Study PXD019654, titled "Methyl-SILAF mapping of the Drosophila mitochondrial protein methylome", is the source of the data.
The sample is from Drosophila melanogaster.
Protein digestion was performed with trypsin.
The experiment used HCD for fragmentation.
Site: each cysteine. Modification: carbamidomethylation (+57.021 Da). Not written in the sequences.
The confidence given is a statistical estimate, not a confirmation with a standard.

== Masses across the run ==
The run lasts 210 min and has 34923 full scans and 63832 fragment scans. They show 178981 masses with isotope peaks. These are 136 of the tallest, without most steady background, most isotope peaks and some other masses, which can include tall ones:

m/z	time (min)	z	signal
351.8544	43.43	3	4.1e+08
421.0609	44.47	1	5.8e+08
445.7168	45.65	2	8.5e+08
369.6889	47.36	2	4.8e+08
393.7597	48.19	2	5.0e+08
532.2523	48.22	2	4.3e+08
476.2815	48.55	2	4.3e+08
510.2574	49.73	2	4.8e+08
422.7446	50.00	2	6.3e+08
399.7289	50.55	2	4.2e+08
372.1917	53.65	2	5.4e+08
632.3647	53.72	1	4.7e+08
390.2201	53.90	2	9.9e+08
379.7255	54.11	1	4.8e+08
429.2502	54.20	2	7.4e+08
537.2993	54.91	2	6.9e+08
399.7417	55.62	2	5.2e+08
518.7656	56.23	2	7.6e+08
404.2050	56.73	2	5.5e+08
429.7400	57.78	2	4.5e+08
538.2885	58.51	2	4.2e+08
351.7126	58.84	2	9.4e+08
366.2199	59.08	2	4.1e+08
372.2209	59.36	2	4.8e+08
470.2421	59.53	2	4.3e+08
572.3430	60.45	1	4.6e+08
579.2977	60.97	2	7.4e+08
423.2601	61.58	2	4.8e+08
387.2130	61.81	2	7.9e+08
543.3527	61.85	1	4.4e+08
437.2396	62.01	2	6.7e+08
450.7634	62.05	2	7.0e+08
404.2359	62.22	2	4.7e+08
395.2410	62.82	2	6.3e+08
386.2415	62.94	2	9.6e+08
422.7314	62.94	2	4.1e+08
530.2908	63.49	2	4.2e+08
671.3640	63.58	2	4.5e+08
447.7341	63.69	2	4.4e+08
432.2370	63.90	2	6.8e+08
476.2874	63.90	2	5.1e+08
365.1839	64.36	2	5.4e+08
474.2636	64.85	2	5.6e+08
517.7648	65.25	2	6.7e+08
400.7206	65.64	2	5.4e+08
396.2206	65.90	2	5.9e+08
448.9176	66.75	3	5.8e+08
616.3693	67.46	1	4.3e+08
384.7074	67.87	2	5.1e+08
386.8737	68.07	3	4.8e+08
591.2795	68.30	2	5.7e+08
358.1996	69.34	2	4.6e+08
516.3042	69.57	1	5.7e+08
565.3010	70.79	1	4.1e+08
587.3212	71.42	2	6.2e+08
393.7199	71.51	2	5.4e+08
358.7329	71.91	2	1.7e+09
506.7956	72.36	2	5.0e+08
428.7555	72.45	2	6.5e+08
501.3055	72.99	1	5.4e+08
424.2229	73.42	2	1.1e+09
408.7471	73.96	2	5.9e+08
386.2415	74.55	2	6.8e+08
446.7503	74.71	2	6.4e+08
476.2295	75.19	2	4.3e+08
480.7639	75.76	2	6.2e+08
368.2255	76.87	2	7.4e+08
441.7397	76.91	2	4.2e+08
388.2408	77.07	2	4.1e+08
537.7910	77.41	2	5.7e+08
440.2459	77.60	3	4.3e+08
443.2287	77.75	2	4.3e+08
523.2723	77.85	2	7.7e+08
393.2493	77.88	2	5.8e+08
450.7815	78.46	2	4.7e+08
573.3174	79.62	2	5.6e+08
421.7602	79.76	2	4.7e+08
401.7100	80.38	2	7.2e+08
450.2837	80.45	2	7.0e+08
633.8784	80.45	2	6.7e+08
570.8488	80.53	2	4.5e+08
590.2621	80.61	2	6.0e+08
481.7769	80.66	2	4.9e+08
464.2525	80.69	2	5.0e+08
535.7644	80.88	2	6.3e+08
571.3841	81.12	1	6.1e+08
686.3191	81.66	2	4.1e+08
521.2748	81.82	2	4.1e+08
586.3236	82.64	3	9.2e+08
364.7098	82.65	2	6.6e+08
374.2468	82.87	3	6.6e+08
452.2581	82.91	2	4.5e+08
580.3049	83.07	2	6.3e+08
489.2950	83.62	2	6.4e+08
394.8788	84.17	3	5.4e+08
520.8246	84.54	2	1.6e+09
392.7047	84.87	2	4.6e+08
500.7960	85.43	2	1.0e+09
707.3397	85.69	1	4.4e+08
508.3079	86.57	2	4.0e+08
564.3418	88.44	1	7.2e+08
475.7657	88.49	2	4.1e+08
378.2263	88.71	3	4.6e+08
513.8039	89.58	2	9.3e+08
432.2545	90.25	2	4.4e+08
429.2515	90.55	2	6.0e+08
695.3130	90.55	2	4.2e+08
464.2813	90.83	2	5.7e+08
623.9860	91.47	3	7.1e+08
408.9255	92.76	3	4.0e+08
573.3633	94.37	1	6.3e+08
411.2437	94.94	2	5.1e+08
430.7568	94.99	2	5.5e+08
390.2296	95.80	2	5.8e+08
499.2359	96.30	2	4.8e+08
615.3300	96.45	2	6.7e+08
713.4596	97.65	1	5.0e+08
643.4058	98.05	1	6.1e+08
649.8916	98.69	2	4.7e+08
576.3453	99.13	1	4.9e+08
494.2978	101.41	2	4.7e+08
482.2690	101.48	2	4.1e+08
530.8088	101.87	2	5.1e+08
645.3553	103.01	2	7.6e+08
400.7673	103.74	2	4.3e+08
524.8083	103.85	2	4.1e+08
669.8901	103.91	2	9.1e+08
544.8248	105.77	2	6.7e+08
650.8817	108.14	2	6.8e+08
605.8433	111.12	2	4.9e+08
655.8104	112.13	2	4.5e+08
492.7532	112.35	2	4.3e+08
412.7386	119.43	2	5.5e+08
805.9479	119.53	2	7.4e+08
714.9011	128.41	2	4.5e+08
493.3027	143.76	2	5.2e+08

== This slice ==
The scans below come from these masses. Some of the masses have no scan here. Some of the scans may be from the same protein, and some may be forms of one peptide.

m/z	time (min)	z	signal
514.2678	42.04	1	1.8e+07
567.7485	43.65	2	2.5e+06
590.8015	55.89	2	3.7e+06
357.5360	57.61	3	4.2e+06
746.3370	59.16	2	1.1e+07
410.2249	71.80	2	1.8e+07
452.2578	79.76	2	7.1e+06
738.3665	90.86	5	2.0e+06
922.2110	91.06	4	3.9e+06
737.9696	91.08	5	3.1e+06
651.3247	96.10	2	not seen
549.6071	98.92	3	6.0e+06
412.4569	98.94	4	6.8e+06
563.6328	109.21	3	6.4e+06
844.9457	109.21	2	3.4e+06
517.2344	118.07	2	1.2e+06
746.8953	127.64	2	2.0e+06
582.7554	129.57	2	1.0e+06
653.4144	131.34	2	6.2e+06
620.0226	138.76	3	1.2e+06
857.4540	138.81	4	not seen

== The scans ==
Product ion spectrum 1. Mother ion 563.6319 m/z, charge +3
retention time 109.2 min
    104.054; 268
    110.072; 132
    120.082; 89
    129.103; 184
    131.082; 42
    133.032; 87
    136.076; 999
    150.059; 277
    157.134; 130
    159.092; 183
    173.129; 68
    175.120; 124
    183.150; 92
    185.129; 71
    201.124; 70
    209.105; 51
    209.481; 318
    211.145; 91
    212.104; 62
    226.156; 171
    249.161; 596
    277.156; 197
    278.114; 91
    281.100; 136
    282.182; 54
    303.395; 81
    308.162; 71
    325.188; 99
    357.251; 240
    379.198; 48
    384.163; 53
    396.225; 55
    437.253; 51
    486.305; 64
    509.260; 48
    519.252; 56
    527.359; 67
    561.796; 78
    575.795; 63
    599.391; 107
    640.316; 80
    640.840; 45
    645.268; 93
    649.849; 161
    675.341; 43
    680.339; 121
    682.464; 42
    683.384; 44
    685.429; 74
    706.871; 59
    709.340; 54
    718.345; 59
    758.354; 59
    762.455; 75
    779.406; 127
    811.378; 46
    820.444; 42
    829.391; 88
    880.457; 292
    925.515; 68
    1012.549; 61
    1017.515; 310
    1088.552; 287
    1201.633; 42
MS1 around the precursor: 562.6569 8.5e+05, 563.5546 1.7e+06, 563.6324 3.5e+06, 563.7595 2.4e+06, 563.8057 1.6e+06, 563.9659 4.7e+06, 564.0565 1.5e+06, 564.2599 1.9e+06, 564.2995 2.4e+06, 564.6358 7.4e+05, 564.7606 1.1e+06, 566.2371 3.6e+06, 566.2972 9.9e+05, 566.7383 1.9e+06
Best hit: LYNPLAHTVNEYVR, confident
From: Alpha-mannosidase (LManII, Q8IPB7)
Explained peaks: 110.072 [Imm-H] | 136.076 [Imm-Y] | 157.134 [internal LA-28] | 173.129 [internal TV-28] | 175.120 [y1] | 183.150 [internal PL-28] | 185.129 [internal LA] | 201.124 [internal TV] | 209.105 [internal AH] | 211.145 [internal PL] | 212.104 [internal NP] | 249.161 [a2] | 277.156 [b2] | 278.114 [internal YN] | 282.182 [internal PLA] | 325.188 [internal NPL] | 396.225 [internal NPLA] | 437.253 [y3] | 509.260 [y8^2] | 640.840 [y11-18^2] | 649.849 [y11^2] | 680.339 [y5] | 706.871 [y12^2] | 779.406 [y6] | 880.457 [y7] | 1017.515 [y8] | 1088.552 [y9] | 1201.633 [y10]

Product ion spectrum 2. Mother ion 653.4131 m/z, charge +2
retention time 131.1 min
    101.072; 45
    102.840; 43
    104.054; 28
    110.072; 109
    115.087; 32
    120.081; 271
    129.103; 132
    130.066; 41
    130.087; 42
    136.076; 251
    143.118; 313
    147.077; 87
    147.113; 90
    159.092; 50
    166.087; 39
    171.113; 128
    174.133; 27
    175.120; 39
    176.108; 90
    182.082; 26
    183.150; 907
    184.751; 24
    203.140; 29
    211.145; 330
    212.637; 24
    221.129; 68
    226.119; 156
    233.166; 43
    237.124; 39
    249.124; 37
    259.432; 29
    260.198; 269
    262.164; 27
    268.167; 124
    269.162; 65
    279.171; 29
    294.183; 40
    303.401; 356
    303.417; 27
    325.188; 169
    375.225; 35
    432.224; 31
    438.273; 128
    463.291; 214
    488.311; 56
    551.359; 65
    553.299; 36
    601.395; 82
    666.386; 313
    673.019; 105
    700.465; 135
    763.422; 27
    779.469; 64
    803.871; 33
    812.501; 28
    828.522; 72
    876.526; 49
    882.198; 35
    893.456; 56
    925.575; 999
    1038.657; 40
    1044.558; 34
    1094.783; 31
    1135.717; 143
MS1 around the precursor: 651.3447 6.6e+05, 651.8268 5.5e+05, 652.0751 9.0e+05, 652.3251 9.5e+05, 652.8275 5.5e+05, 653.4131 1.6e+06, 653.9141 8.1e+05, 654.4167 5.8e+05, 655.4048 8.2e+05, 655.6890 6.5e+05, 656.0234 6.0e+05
Best hit: AVPIPQVLIDIK, confident
From: Alpha-mannosidase (LManII, Q8IPB7)
Explained peaks: 101.072 [Imm-Q] | 129.103 [y1-18] | 130.087 [y1-17] | 143.118 [a2] | 147.113 [y1] | 171.113 [b2] | 260.198 [y2] | 268.167 [b3] | 325.188 [internal PQV] | 375.225 [y3] | 438.273 [internal IPQV] | 463.291 [y8^2] | 488.311 [y4] | 551.359 [internal PQVLI] | 601.395 [y5] | 666.386 [internal PQVLID] | 700.465 [y6] | 828.522 [y7] | 925.575 [y8] | 1038.657 [y9] | 1135.717 [y10]

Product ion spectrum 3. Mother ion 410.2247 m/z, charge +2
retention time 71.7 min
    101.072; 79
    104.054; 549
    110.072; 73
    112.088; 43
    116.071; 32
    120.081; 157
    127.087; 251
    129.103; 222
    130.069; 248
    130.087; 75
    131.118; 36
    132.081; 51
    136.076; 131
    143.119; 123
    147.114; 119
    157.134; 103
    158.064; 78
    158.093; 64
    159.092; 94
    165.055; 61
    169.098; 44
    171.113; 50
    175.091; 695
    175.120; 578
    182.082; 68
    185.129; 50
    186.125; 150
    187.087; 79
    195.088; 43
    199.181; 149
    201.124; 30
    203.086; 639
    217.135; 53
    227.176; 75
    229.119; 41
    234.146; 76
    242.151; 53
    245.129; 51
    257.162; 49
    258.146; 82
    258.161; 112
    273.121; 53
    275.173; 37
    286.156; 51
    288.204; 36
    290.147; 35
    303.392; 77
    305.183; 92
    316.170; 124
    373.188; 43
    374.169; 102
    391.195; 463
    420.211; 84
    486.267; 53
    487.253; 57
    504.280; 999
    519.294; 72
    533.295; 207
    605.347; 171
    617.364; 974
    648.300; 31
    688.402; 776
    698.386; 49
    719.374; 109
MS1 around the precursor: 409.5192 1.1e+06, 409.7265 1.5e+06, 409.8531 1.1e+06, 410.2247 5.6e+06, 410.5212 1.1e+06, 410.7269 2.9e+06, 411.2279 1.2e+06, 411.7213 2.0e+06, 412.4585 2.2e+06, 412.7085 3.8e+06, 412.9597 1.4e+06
Best hit: MAILTDR, confident
From: Alpha-mannosidase (LManII, Q8IPB7)
Explained peaks: 104.054 [Imm-M] | 112.088 [Imm-R-17] | 157.134 [internal AI-28] | 158.093 [y1-17] | 175.091 [a2] | 175.120 [y1] | 185.129 [internal AI] | 199.181 [internal IL-28] | 203.086 [b2] | 227.176 [internal IL] | 273.121 [y2-17] | 290.147 [y2] | 316.170 [b3] | 373.188 [y3-18] | 374.169 [y3-17] | 391.195 [y3] | 486.267 [y4-18] | 487.253 [y4-17] | 504.280 [y4] | 617.364 [y5] | 688.402 [y6]

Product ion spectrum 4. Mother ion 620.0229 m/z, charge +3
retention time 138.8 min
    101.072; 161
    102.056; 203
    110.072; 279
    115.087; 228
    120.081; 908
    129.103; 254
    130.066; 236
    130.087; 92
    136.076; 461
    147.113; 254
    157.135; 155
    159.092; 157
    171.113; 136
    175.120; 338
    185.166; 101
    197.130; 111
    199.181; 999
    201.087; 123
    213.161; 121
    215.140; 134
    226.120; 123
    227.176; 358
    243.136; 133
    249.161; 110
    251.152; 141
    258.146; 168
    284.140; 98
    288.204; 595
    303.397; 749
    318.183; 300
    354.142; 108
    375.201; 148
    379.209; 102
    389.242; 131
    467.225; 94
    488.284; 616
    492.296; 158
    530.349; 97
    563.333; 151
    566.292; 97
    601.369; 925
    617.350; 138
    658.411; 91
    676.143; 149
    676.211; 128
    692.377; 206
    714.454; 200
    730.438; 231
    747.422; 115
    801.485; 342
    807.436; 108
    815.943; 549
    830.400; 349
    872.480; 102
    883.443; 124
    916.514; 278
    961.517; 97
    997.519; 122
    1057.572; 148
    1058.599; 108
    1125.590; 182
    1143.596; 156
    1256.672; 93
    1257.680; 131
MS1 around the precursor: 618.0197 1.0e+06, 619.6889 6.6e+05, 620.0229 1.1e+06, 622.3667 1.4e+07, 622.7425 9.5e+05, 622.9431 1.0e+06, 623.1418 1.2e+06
Best hit: LLFRPWQDSLLAELR via the M+1 peak, confident
From: EG:BACN32G11.4 protein (Dmel\CG14787, Q9W591)
Explained peaks: 101.072 [Imm-Q] | 102.056 [Imm-E] | 120.081 [Imm-F] | 159.092 [Imm-W] | 175.120 [y1] | 199.181 [a2] | 201.087 [internal AE] | 215.140 [internal EL-28] | 227.176 [b2] | 243.136 [internal EL] | 284.140 [internal PW] | 288.204 [y2] | 488.284 [y4] | 530.349 [b4] | 601.369 [y5] | 714.454 [y6] | 801.485 [y7] | 807.436 [y13-17^2] | 815.943 [y13^2] | 872.480 [y14^2] | 916.514 [y8] | 1125.590 [b9-18] | 1143.596 [b9] | 1256.672 [b10] | 1257.680 [b10 isotope]

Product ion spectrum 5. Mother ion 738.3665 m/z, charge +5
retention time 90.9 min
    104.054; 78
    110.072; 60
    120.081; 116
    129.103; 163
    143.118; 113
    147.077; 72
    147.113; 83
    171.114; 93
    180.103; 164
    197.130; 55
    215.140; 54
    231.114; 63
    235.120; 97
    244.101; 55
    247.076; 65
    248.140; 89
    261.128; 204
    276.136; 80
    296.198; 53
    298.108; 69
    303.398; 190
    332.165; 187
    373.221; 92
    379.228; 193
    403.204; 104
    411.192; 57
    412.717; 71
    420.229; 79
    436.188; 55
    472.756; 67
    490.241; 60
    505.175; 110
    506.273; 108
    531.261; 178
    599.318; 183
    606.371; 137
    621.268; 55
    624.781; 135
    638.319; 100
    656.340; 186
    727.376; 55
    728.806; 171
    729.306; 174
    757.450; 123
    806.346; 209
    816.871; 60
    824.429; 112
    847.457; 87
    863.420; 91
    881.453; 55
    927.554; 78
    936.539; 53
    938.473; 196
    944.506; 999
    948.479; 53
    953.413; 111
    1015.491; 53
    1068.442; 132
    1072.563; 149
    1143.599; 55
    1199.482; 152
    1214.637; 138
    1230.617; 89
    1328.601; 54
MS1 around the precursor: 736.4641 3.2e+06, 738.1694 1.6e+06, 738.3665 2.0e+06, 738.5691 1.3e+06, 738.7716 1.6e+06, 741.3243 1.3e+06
Best hit: HPYQEKEPLKPWPNQTN[Deamidated]PYTGEIGGPAGPEPTR via the M+1 peak, tentative; or HPYQEKEPLKPWPN[Deamidated]QTNPYTGEIGGPAGPEPTR via the M+1 peak, doubtful; or HPYQEKEPLKPWPNQ[Deamidated]TNPYTGEIGGPAGPEPTR via the M+1 peak, doubtful; or HPYQ[Deamidated]EKEPLKPWPNQTNPYTGEIGGPAGPEPTR via the M+1 peak, doubtful
From: Succinate dehydrogenase assembly factor 4, mitochondrial (Sirup, Q9VLU6)
Explained peaks, taking the likeliest candidate: 110.072 [Imm-H] | 235.120 [b2] | 373.221 [y3] | 412.717 [y8^2] | 599.318 [y5] | 656.340 [y6] | 727.376 [y7] | 824.429 [y8] | 881.453 [y9] | 938.473 [y10]

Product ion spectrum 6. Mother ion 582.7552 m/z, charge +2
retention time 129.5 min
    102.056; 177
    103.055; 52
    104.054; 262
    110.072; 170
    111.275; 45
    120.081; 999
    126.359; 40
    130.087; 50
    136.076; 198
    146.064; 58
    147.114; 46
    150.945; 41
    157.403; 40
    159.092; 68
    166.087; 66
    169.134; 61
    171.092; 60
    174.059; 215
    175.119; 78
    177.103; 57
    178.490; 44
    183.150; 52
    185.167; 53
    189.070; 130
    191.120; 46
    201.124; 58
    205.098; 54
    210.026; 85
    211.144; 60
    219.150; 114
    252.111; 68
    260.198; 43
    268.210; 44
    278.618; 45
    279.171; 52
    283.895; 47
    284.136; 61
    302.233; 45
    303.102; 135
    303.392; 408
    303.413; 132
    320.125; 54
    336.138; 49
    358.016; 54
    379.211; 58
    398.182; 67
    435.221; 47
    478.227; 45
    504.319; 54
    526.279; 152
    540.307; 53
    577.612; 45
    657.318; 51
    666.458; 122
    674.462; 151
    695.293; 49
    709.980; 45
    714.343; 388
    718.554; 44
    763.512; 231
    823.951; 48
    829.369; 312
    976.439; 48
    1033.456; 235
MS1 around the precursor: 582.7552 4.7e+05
Best hit: MGFDGMFFGR, confident
From: Alpha-mannosidase (LManII, Q8IPB7)
Explained peaks: 104.054 [Imm-M] | 120.081 [Imm-F] | 175.119 [y1] | 189.070 [b2] | 320.125 [internal GFD] | 336.138 [b3] | 379.211 [y3] | 526.279 [y4] | 657.318 [y5] | 714.343 [y6] | 829.369 [y7] | 976.439 [y8] | 1033.456 [y9]

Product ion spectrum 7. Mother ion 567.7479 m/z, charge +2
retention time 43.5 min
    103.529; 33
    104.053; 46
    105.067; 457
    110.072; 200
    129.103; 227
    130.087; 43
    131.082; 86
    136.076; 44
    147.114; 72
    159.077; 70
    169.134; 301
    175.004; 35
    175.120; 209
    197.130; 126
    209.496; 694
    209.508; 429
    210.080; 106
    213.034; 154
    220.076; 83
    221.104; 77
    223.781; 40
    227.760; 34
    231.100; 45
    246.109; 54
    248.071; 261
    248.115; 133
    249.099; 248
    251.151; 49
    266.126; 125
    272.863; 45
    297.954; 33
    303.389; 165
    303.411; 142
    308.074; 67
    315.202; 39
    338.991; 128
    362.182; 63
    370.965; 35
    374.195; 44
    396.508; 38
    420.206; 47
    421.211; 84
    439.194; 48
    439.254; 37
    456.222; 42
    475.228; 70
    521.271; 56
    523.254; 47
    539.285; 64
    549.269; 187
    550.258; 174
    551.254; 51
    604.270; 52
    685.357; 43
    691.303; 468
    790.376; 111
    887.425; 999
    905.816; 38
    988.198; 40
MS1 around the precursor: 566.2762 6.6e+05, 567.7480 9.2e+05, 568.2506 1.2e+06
Best hit: SCPVSEANDR, confident
From: Alpha-mannosidase (LManII, Q8IPB7)
Explained peaks: 175.120 [y1] | 220.076 [a2] | 248.071 [b2] | 475.228 [y4] | 604.270 [y5] | 691.303 [y6] | 790.376 [y7] | 887.425 [y8]

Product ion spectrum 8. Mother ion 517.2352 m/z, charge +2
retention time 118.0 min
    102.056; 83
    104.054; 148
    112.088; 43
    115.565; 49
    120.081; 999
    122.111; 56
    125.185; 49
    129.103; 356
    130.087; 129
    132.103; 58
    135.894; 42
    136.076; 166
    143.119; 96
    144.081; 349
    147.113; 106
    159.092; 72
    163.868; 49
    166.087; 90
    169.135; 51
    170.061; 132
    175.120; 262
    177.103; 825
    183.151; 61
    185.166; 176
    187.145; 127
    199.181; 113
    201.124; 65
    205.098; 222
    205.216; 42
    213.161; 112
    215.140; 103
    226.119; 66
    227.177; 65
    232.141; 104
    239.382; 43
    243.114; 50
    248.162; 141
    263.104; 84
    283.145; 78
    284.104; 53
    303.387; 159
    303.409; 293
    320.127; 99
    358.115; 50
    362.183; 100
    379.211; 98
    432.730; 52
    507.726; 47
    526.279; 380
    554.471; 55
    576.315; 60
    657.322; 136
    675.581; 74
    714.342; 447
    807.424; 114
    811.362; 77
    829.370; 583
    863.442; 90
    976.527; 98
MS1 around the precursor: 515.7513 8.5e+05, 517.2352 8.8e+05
Compared with scan 6, this peptide measures about 131.04 Da lighter. Shared peaks include that scan's y1, y3, y4, y5, y6 and y7. Moved by the same mass: scan 6's b3 to 205.098 (b2 here).
Best hit: GFDGMFFGR, confident
From: Alpha-mannosidase (LManII, Q8IPB7)
Explained peaks: 104.054 [Imm-M] | 112.088 [Imm-R-17] | 120.081 [Imm-F] | 175.120 [y1] | 177.103 [a2] | 205.098 [b2] | 232.141 [y2] | 263.104 [internal FD] | 320.127 [b3] | 362.183 [y3-17] | 379.211 [y3] | 526.279 [y4] | 657.322 [y5] | 714.342 [y6] | 811.362 [y7-18] | 829.370 [y7]

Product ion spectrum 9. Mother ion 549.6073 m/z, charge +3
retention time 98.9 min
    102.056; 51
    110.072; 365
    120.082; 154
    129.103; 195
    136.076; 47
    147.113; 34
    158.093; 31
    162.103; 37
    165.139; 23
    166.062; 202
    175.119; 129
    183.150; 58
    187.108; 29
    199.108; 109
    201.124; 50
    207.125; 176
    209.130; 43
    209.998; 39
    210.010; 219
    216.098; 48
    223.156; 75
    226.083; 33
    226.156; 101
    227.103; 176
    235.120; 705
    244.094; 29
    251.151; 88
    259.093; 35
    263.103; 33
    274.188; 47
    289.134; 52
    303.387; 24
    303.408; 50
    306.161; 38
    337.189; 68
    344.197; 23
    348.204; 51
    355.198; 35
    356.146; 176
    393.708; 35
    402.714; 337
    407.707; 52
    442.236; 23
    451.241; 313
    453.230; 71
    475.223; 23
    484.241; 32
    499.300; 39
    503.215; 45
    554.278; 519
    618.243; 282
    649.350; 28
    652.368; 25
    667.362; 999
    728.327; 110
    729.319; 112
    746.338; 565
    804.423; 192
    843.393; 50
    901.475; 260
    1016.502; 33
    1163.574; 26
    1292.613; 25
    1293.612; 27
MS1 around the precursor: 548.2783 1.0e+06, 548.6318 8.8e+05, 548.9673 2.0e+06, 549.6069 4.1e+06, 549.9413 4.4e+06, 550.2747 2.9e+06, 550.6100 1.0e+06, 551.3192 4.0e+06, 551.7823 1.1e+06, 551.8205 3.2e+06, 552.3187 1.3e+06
Best hit: KPEEFDPHLTFMR, confident
From: Alpha-mannosidase (LManII, Q8IPB7)
Explained peaks: 102.056 [Imm-E] | 110.072 [Imm-H] | 120.082 [Imm-F] | 158.093 [y1-17] | 175.119 [y1] | 199.108 [internal PE-28] | 207.125 [internal PH-28] | 209.130 [b2-17] | 223.156 [internal HL-28] | 226.156 [b2] | 227.103 [internal PE] | 235.120 [internal PH] | 251.151 [internal HL] | 259.093 [internal EE] | 263.103 [internal FD] | 289.134 [y2-17] | 306.161 [y2] | 337.189 [b3-18] | 348.204 [internal PHL] | 355.198 [b3] | 356.146 [internal PEE] | 393.708 [y6-18^2] | 402.714 [y6^2] | 442.236 [y7-18^2] | 451.241 [y7^2] | 453.230 [y3] | 484.241 [b4] | 503.215 [internal PEEF] | 554.278 [y4] | 618.243 [internal PEEFD] | 649.350 [y5-18] | 667.362 [y5] | 728.327 [b6-18] | 729.319 [b6-17] | 746.338 [b6] | 804.423 [y6] | 843.393 [b7] | 901.475 [y7] | 1016.502 [y8] | 1163.574 [y9] | 1292.613 [y10] | 1293.612 [y10 isotope]

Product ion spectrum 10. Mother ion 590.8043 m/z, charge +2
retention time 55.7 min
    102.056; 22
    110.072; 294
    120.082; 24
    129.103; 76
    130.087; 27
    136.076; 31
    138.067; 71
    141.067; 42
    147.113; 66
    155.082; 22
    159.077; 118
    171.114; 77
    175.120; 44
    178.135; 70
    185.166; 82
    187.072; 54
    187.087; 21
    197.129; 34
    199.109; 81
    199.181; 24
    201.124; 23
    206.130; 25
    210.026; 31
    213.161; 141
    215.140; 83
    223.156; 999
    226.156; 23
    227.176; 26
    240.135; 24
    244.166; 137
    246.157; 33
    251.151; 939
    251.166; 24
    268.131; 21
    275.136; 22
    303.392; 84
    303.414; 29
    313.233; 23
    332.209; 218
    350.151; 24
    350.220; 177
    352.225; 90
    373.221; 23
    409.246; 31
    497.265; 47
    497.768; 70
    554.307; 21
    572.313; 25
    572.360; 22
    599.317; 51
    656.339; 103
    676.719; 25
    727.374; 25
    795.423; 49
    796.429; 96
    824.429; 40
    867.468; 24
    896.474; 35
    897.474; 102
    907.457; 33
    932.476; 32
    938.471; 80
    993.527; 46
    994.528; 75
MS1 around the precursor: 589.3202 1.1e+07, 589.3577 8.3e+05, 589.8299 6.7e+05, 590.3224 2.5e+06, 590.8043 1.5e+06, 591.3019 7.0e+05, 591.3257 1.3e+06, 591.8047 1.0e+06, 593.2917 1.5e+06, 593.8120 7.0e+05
Best hit: EIGGPAGPEPTR, fairly confident
From: Succinate dehydrogenase assembly factor 4, mitochondrial (Sirup, Q9VLU6)
Explained peaks: 102.056 [a1] | 175.120 [y1] | 215.140 [a2] | 373.221 [y3] | 599.317 [y5] | 656.339 [y6] | 727.374 [y7] | 824.429 [y8] | 938.471 [y10]

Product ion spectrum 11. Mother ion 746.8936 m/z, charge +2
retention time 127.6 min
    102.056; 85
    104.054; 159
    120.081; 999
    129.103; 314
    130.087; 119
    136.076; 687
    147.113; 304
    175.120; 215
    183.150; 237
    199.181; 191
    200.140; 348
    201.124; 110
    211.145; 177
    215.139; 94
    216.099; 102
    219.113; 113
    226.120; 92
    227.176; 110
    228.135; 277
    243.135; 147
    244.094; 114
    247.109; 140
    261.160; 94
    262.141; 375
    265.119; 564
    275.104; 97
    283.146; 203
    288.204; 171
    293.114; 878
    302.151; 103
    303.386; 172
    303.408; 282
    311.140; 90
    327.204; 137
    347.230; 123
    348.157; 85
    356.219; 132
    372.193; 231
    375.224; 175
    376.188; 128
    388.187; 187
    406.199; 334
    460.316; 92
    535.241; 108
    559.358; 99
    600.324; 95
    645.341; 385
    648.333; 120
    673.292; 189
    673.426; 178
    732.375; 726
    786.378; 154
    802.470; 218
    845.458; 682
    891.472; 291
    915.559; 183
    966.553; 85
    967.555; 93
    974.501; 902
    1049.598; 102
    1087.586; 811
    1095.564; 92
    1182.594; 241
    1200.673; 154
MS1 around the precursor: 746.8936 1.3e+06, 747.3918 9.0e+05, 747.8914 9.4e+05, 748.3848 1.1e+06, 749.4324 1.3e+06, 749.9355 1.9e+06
Best hit: EYIIELSPMEIR, confident
From: Alpha-mannosidase (LManII, Q8IPB7)
Explained peaks: 102.056 [a1] | 104.054 [Imm-M] | 136.076 [Imm-Y] | 175.120 [y1] | 199.181 [internal II-28] | 201.124 [internal LS] | 215.139 [internal IE-28] | 227.176 [internal II] | 243.135 [internal IE] | 265.119 [a2] | 275.104 [b2-18] | 288.204 [y2] | 293.114 [b2] | 356.219 [internal IIE] | 388.187 [b3-18] | 406.199 [b3] | 645.341 [y5] | 648.333 [b5] | 732.375 [y6] | 845.458 [y7] | 974.501 [y8] | 1087.586 [y9] | 1200.673 [y10]

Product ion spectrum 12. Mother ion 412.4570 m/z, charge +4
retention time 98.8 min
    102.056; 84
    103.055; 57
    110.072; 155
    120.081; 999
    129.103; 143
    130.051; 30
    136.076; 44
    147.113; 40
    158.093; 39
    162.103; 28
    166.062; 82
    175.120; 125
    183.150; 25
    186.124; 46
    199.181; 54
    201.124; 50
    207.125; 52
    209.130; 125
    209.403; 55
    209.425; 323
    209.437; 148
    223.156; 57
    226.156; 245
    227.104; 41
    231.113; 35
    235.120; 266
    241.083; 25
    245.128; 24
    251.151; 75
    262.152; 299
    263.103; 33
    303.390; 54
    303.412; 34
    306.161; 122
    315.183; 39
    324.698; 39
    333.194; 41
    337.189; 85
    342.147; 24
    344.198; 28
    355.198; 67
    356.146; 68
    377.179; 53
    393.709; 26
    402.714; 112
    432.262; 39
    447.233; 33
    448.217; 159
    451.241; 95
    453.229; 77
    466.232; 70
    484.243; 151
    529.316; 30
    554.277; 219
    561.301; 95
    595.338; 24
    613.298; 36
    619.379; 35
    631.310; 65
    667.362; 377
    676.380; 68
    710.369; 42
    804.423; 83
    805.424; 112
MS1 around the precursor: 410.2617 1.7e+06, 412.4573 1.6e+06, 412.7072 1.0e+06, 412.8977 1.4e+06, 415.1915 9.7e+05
Same neutral mass as scan 9, in a different charge state and at about the same time. Shared peaks include that scan's y1, y2, y3, y4, y5, y6, y6^2 and y7^2.
Best hit: KPEEFDPHLTFMR, confident
From: Alpha-mannosidase (LManII, Q8IPB7)
Explained peaks: 102.056 [Imm-E] | 110.072 [Imm-H] | 120.081 [Imm-F] | 158.093 [y1-17] | 175.120 [y1] | 207.125 [internal PH-28] | 209.130 [b2-17] | 223.156 [internal HL-28] | 226.156 [b2] | 227.104 [internal PE] | 235.120 [internal PH] | 251.151 [internal HL] | 263.103 [internal FD] | 306.161 [y2] | 337.189 [b3-18] | 355.198 [b3] | 356.146 [internal PEE] | 393.709 [y6-18^2] | 402.714 [y6^2] | 451.241 [y7^2] | 453.229 [y3] | 466.232 [b4-18] | 484.243 [b4] | 554.277 [y4] | 613.298 [b5-18] | 631.310 [b5] | 667.362 [y5] | 804.423 [y6]

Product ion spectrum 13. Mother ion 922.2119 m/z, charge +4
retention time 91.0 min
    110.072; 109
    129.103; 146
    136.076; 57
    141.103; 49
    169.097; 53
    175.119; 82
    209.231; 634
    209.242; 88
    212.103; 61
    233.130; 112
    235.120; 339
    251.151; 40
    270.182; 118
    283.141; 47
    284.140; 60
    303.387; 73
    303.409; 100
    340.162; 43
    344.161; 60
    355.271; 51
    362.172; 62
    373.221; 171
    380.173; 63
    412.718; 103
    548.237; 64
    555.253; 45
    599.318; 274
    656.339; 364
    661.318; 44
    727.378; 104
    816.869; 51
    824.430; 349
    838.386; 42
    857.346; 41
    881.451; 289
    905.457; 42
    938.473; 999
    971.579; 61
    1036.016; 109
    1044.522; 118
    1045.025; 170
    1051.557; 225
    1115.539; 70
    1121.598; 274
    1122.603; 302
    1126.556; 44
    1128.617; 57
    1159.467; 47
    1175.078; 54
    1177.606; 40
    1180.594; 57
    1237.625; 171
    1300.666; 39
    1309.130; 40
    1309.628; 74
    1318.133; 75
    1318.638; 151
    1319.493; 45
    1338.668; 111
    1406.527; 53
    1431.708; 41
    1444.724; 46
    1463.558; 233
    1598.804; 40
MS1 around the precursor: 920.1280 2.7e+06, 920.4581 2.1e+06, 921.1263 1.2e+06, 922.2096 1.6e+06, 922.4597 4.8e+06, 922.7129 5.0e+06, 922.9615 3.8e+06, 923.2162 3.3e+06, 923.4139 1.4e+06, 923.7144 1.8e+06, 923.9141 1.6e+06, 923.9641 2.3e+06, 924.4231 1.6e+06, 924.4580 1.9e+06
Against scan 10, this peptide measures about 2505.22 Da heavier. Shared peaks include that scan's y1, y3, y5, y6, y7, y8 and y10.
Best hit: HPYQEKEPLKPWPNQTNPYTGEIGGPAGPEPTR, fairly confident
From: Succinate dehydrogenase assembly factor 4, mitochondrial (Sirup, Q9VLU6)
Explained peaks: 110.072 [Imm-H] | 136.076 [Imm-Y] | 141.103 [internal PA-28] | 169.097 [internal PA] | 175.119 [y1] | 212.103 [internal PN] | 235.120 [b2] | 283.141 [internal GGPA] | 284.140 [internal PW] | 340.162 [internal PNQ] | 344.161 [internal PYT-18] | 362.172 [internal PYT] | 373.221 [y3] | 380.173 [b3-18] | 412.718 [y8^2] | 548.237 [internal PYTGE] | 555.253 [internal PNQTN] | 599.318 [y5] | 656.339 [y6] | 661.318 [internal PYTGEI] | 727.378 [y7] | 824.430 [y8] | 881.451 [y9] | 938.473 [y10] | 1036.016 [b17-17^2] | 1044.522 [b17^2] | 1045.025 [b17^2 isotope] | 1051.557 [y11] | 1180.594 [y12] | 1237.625 [y13] | 1309.130 [b22-18^2] | 1309.628 [b22-17^2] | 1318.133 [b22^2] | 1318.638 [b22^2 isotope] | 1338.668 [y14] | 1431.708 [b25^2]

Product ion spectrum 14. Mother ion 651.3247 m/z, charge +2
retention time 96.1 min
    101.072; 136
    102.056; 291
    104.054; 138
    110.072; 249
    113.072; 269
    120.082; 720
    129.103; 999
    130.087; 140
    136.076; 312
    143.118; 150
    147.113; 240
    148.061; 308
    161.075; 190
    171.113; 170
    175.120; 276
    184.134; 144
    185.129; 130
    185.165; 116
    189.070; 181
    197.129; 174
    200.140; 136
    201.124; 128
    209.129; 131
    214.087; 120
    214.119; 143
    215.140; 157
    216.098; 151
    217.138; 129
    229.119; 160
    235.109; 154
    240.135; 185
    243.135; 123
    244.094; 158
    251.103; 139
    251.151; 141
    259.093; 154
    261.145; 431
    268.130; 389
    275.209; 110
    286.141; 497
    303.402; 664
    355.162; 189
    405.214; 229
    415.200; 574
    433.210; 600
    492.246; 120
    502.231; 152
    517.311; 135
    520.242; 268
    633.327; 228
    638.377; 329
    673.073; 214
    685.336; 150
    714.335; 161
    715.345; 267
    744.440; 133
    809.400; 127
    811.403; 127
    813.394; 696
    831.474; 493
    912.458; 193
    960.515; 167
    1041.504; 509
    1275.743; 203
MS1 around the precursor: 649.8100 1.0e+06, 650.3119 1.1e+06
Best hit: IHFATDQVEIE, confident
From: Alpha-mannosidase (LManII, Q8IPB7)
Explained peaks: 101.072 [Imm-Q] | 102.056 [Imm-E] | 110.072 [Imm-H] | 120.082 [Imm-F] | 148.061 [y1] | 243.135 [y2-18] | 251.151 [b2] | 261.145 [y2] | 685.336 [b6] | 714.335 [y6-18] | 813.394 [b7] | 912.458 [b8] | 1041.504 [b9]

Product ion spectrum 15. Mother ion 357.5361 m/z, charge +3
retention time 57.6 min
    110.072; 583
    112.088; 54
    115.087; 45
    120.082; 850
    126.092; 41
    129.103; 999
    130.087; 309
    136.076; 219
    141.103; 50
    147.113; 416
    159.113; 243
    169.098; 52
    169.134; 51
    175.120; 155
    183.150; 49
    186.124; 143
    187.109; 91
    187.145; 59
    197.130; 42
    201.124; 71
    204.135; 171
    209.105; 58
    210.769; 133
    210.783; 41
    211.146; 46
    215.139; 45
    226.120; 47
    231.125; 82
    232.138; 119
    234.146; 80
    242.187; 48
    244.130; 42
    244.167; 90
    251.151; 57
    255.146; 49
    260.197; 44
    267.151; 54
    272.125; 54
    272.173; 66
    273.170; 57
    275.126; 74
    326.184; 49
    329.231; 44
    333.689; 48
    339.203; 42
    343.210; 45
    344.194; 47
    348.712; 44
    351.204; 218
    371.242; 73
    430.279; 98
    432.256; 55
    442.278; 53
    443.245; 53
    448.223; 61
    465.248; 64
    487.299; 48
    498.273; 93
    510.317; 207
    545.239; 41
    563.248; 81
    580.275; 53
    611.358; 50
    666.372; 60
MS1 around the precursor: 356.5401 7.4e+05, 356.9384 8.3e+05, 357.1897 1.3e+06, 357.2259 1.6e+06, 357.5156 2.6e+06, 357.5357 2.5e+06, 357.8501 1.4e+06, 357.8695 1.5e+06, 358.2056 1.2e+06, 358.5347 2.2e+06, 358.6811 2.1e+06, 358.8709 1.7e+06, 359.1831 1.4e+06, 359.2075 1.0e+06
Best hit: GKHHLFFGK, confident
From: Alpha-mannosidase (LManII, Q8IPB7)
Explained peaks: 110.072 [Imm-H] | 120.082 [Imm-F] | 129.103 [y1-18] | 130.087 [y1-17] | 147.113 [y1] | 169.098 [b2-17] | 186.124 [b2] | 187.109 [y2-17] | 204.135 [y2] | 351.204 [y3] | 443.245 [y7^2] | 465.248 [internal LFFG] | 498.273 [y4] | 611.358 [y5]

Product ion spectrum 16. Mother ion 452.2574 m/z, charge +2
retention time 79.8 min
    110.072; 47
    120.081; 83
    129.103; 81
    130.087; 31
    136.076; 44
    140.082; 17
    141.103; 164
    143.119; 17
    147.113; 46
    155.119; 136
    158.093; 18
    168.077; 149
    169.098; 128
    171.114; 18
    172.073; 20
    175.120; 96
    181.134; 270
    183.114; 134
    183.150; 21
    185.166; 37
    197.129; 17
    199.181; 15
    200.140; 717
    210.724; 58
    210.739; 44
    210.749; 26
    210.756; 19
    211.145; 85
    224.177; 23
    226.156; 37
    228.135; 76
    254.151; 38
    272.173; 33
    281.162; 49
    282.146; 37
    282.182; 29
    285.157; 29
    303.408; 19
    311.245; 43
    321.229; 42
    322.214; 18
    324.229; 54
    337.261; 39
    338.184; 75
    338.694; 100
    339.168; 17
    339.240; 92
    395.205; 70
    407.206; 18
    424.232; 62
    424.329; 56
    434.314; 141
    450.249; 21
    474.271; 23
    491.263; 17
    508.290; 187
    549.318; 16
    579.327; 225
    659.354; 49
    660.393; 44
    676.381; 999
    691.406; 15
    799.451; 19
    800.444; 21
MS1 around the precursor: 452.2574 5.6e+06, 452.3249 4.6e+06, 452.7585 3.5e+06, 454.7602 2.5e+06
Best hit: NIPALGYR, confident
From: Alpha-mannosidase (LManII, Q8IPB7)
Explained peaks: 136.076 [Imm-Y] | 141.103 [internal PA-28] | 143.119 [internal LG-28] | 158.093 [y1-17] | 169.098 [internal PA] | 171.114 [internal LG] | 175.120 [y1] | 183.150 [internal IP-28] | 200.140 [a2] | 211.145 [internal IP] | 228.135 [b2] | 282.182 [internal IPA] | 338.184 [y2] | 338.694 [y6^2] | 395.205 [y3] | 491.263 [y4-17] | 508.290 [y4] | 579.327 [y5] | 659.354 [y6-17] | 676.381 [y6]

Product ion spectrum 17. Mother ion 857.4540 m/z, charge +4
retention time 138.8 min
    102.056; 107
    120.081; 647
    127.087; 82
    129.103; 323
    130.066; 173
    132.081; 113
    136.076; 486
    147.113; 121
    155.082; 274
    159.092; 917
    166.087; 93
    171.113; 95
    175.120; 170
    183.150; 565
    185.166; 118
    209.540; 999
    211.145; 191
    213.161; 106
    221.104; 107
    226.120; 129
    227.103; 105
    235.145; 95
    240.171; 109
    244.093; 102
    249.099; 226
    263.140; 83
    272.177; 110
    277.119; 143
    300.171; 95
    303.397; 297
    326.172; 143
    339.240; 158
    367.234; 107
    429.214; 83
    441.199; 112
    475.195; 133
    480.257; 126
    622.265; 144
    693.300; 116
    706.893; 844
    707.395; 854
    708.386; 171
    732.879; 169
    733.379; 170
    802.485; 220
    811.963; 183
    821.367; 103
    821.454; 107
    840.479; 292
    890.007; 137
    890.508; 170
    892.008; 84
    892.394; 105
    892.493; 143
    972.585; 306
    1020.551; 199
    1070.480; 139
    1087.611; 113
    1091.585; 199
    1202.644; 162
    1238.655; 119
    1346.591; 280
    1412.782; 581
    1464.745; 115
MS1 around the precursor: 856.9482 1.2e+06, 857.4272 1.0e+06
Best hit: VYNKDSYAEFEWLVGPIPIDDGIGKEVITR via the M+3 peak, fairly confident
From: Alpha-mannosidase (LManII, Q8IPB7)
Explained peaks: 102.056 [Imm-E] | 120.081 [Imm-F] | 136.076 [Imm-Y] | 159.092 [Imm-W] | 175.120 [y1] | 235.145 [a2] | 263.140 [b2] | 326.172 [internal PID] | 367.234 [internal LVGP] | 429.214 [internal EWL] | 441.199 [internal PIDD] | 706.893 [y13^2] | 707.395 [y13^2 isotope] | 802.485 [y7] | 811.963 [y15^2] | 840.479 [y16^2] | 890.007 [y17^2] | 890.508 [y17^2 isotope] | 972.585 [y9] | 1070.480 [b9] | 1087.611 [y10] | 1202.644 [y11] | 1346.591 [b11] | 1412.782 [y13]

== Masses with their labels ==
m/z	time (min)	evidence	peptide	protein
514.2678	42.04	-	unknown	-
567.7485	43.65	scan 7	SCPVSEANDR	LManII
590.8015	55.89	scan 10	EIGGPAGPEPTR	Sirup
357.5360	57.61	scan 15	GKHHLFFGK	LManII
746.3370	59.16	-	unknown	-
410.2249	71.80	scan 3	MAILTDR	LManII
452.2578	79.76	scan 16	NIPALGYR	LManII
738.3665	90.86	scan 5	HPYQEKEPLKPWPNQTN[Deamidated]PYTGEIGGPAGPEPTR via the M+1 peak (uncertain)	Sirup
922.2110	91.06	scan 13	HPYQEKEPLKPWPNQTNPYTGEIGGPAGPEPTR	Sirup
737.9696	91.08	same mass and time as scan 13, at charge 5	HPYQEKEPLKPWPNQTNPYTGEIGGPAGPEPTR	Sirup
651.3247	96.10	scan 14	IHFATDQVEIE	LManII
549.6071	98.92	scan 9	KPEEFDPHLTFMR	LManII
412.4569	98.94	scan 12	KPEEFDPHLTFMR	LManII
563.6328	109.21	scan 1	LYNPLAHTVNEYVR	LManII
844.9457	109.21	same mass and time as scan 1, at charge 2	LYNPLAHTVNEYVR	LManII
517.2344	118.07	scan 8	GFDGMFFGR	LManII
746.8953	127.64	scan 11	EYIIELSPMEIR	LManII
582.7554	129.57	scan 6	MGFDGMFFGR	LManII
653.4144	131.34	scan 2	AVPIPQVLIDIK	LManII
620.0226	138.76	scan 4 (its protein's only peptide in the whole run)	LLFRPWQDSLLAELR via the M+1 peak	EG:BACN32G11.4 protein (Q9W591) (rests on one peptide)
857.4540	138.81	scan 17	VYNKDSYAEFEWLVGPIPIDDGIGKEVITR via the M+3 peak	LManII

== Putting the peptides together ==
- Scans 1, 2, 3, 6, 7, 8, 9, 11, 12, 14, 15, 16 and 17: 12 peptides of Alpha-mannosidase (LManII, Q8IPB7). These scans cover residues 195-204, 405-417, 492-501, 506-519, 541-552, 568-575, 665-675, 699-728, 787-793, 838-846 and 1060-1071 of its 1080 residues.
- Scans 5, 10 and 13: 2 peptides of Succinate dehydrogenase assembly factor 4, mitochondrial (Sirup, Q9VLU6). These scans cover residues 73-105 of its 118 residues.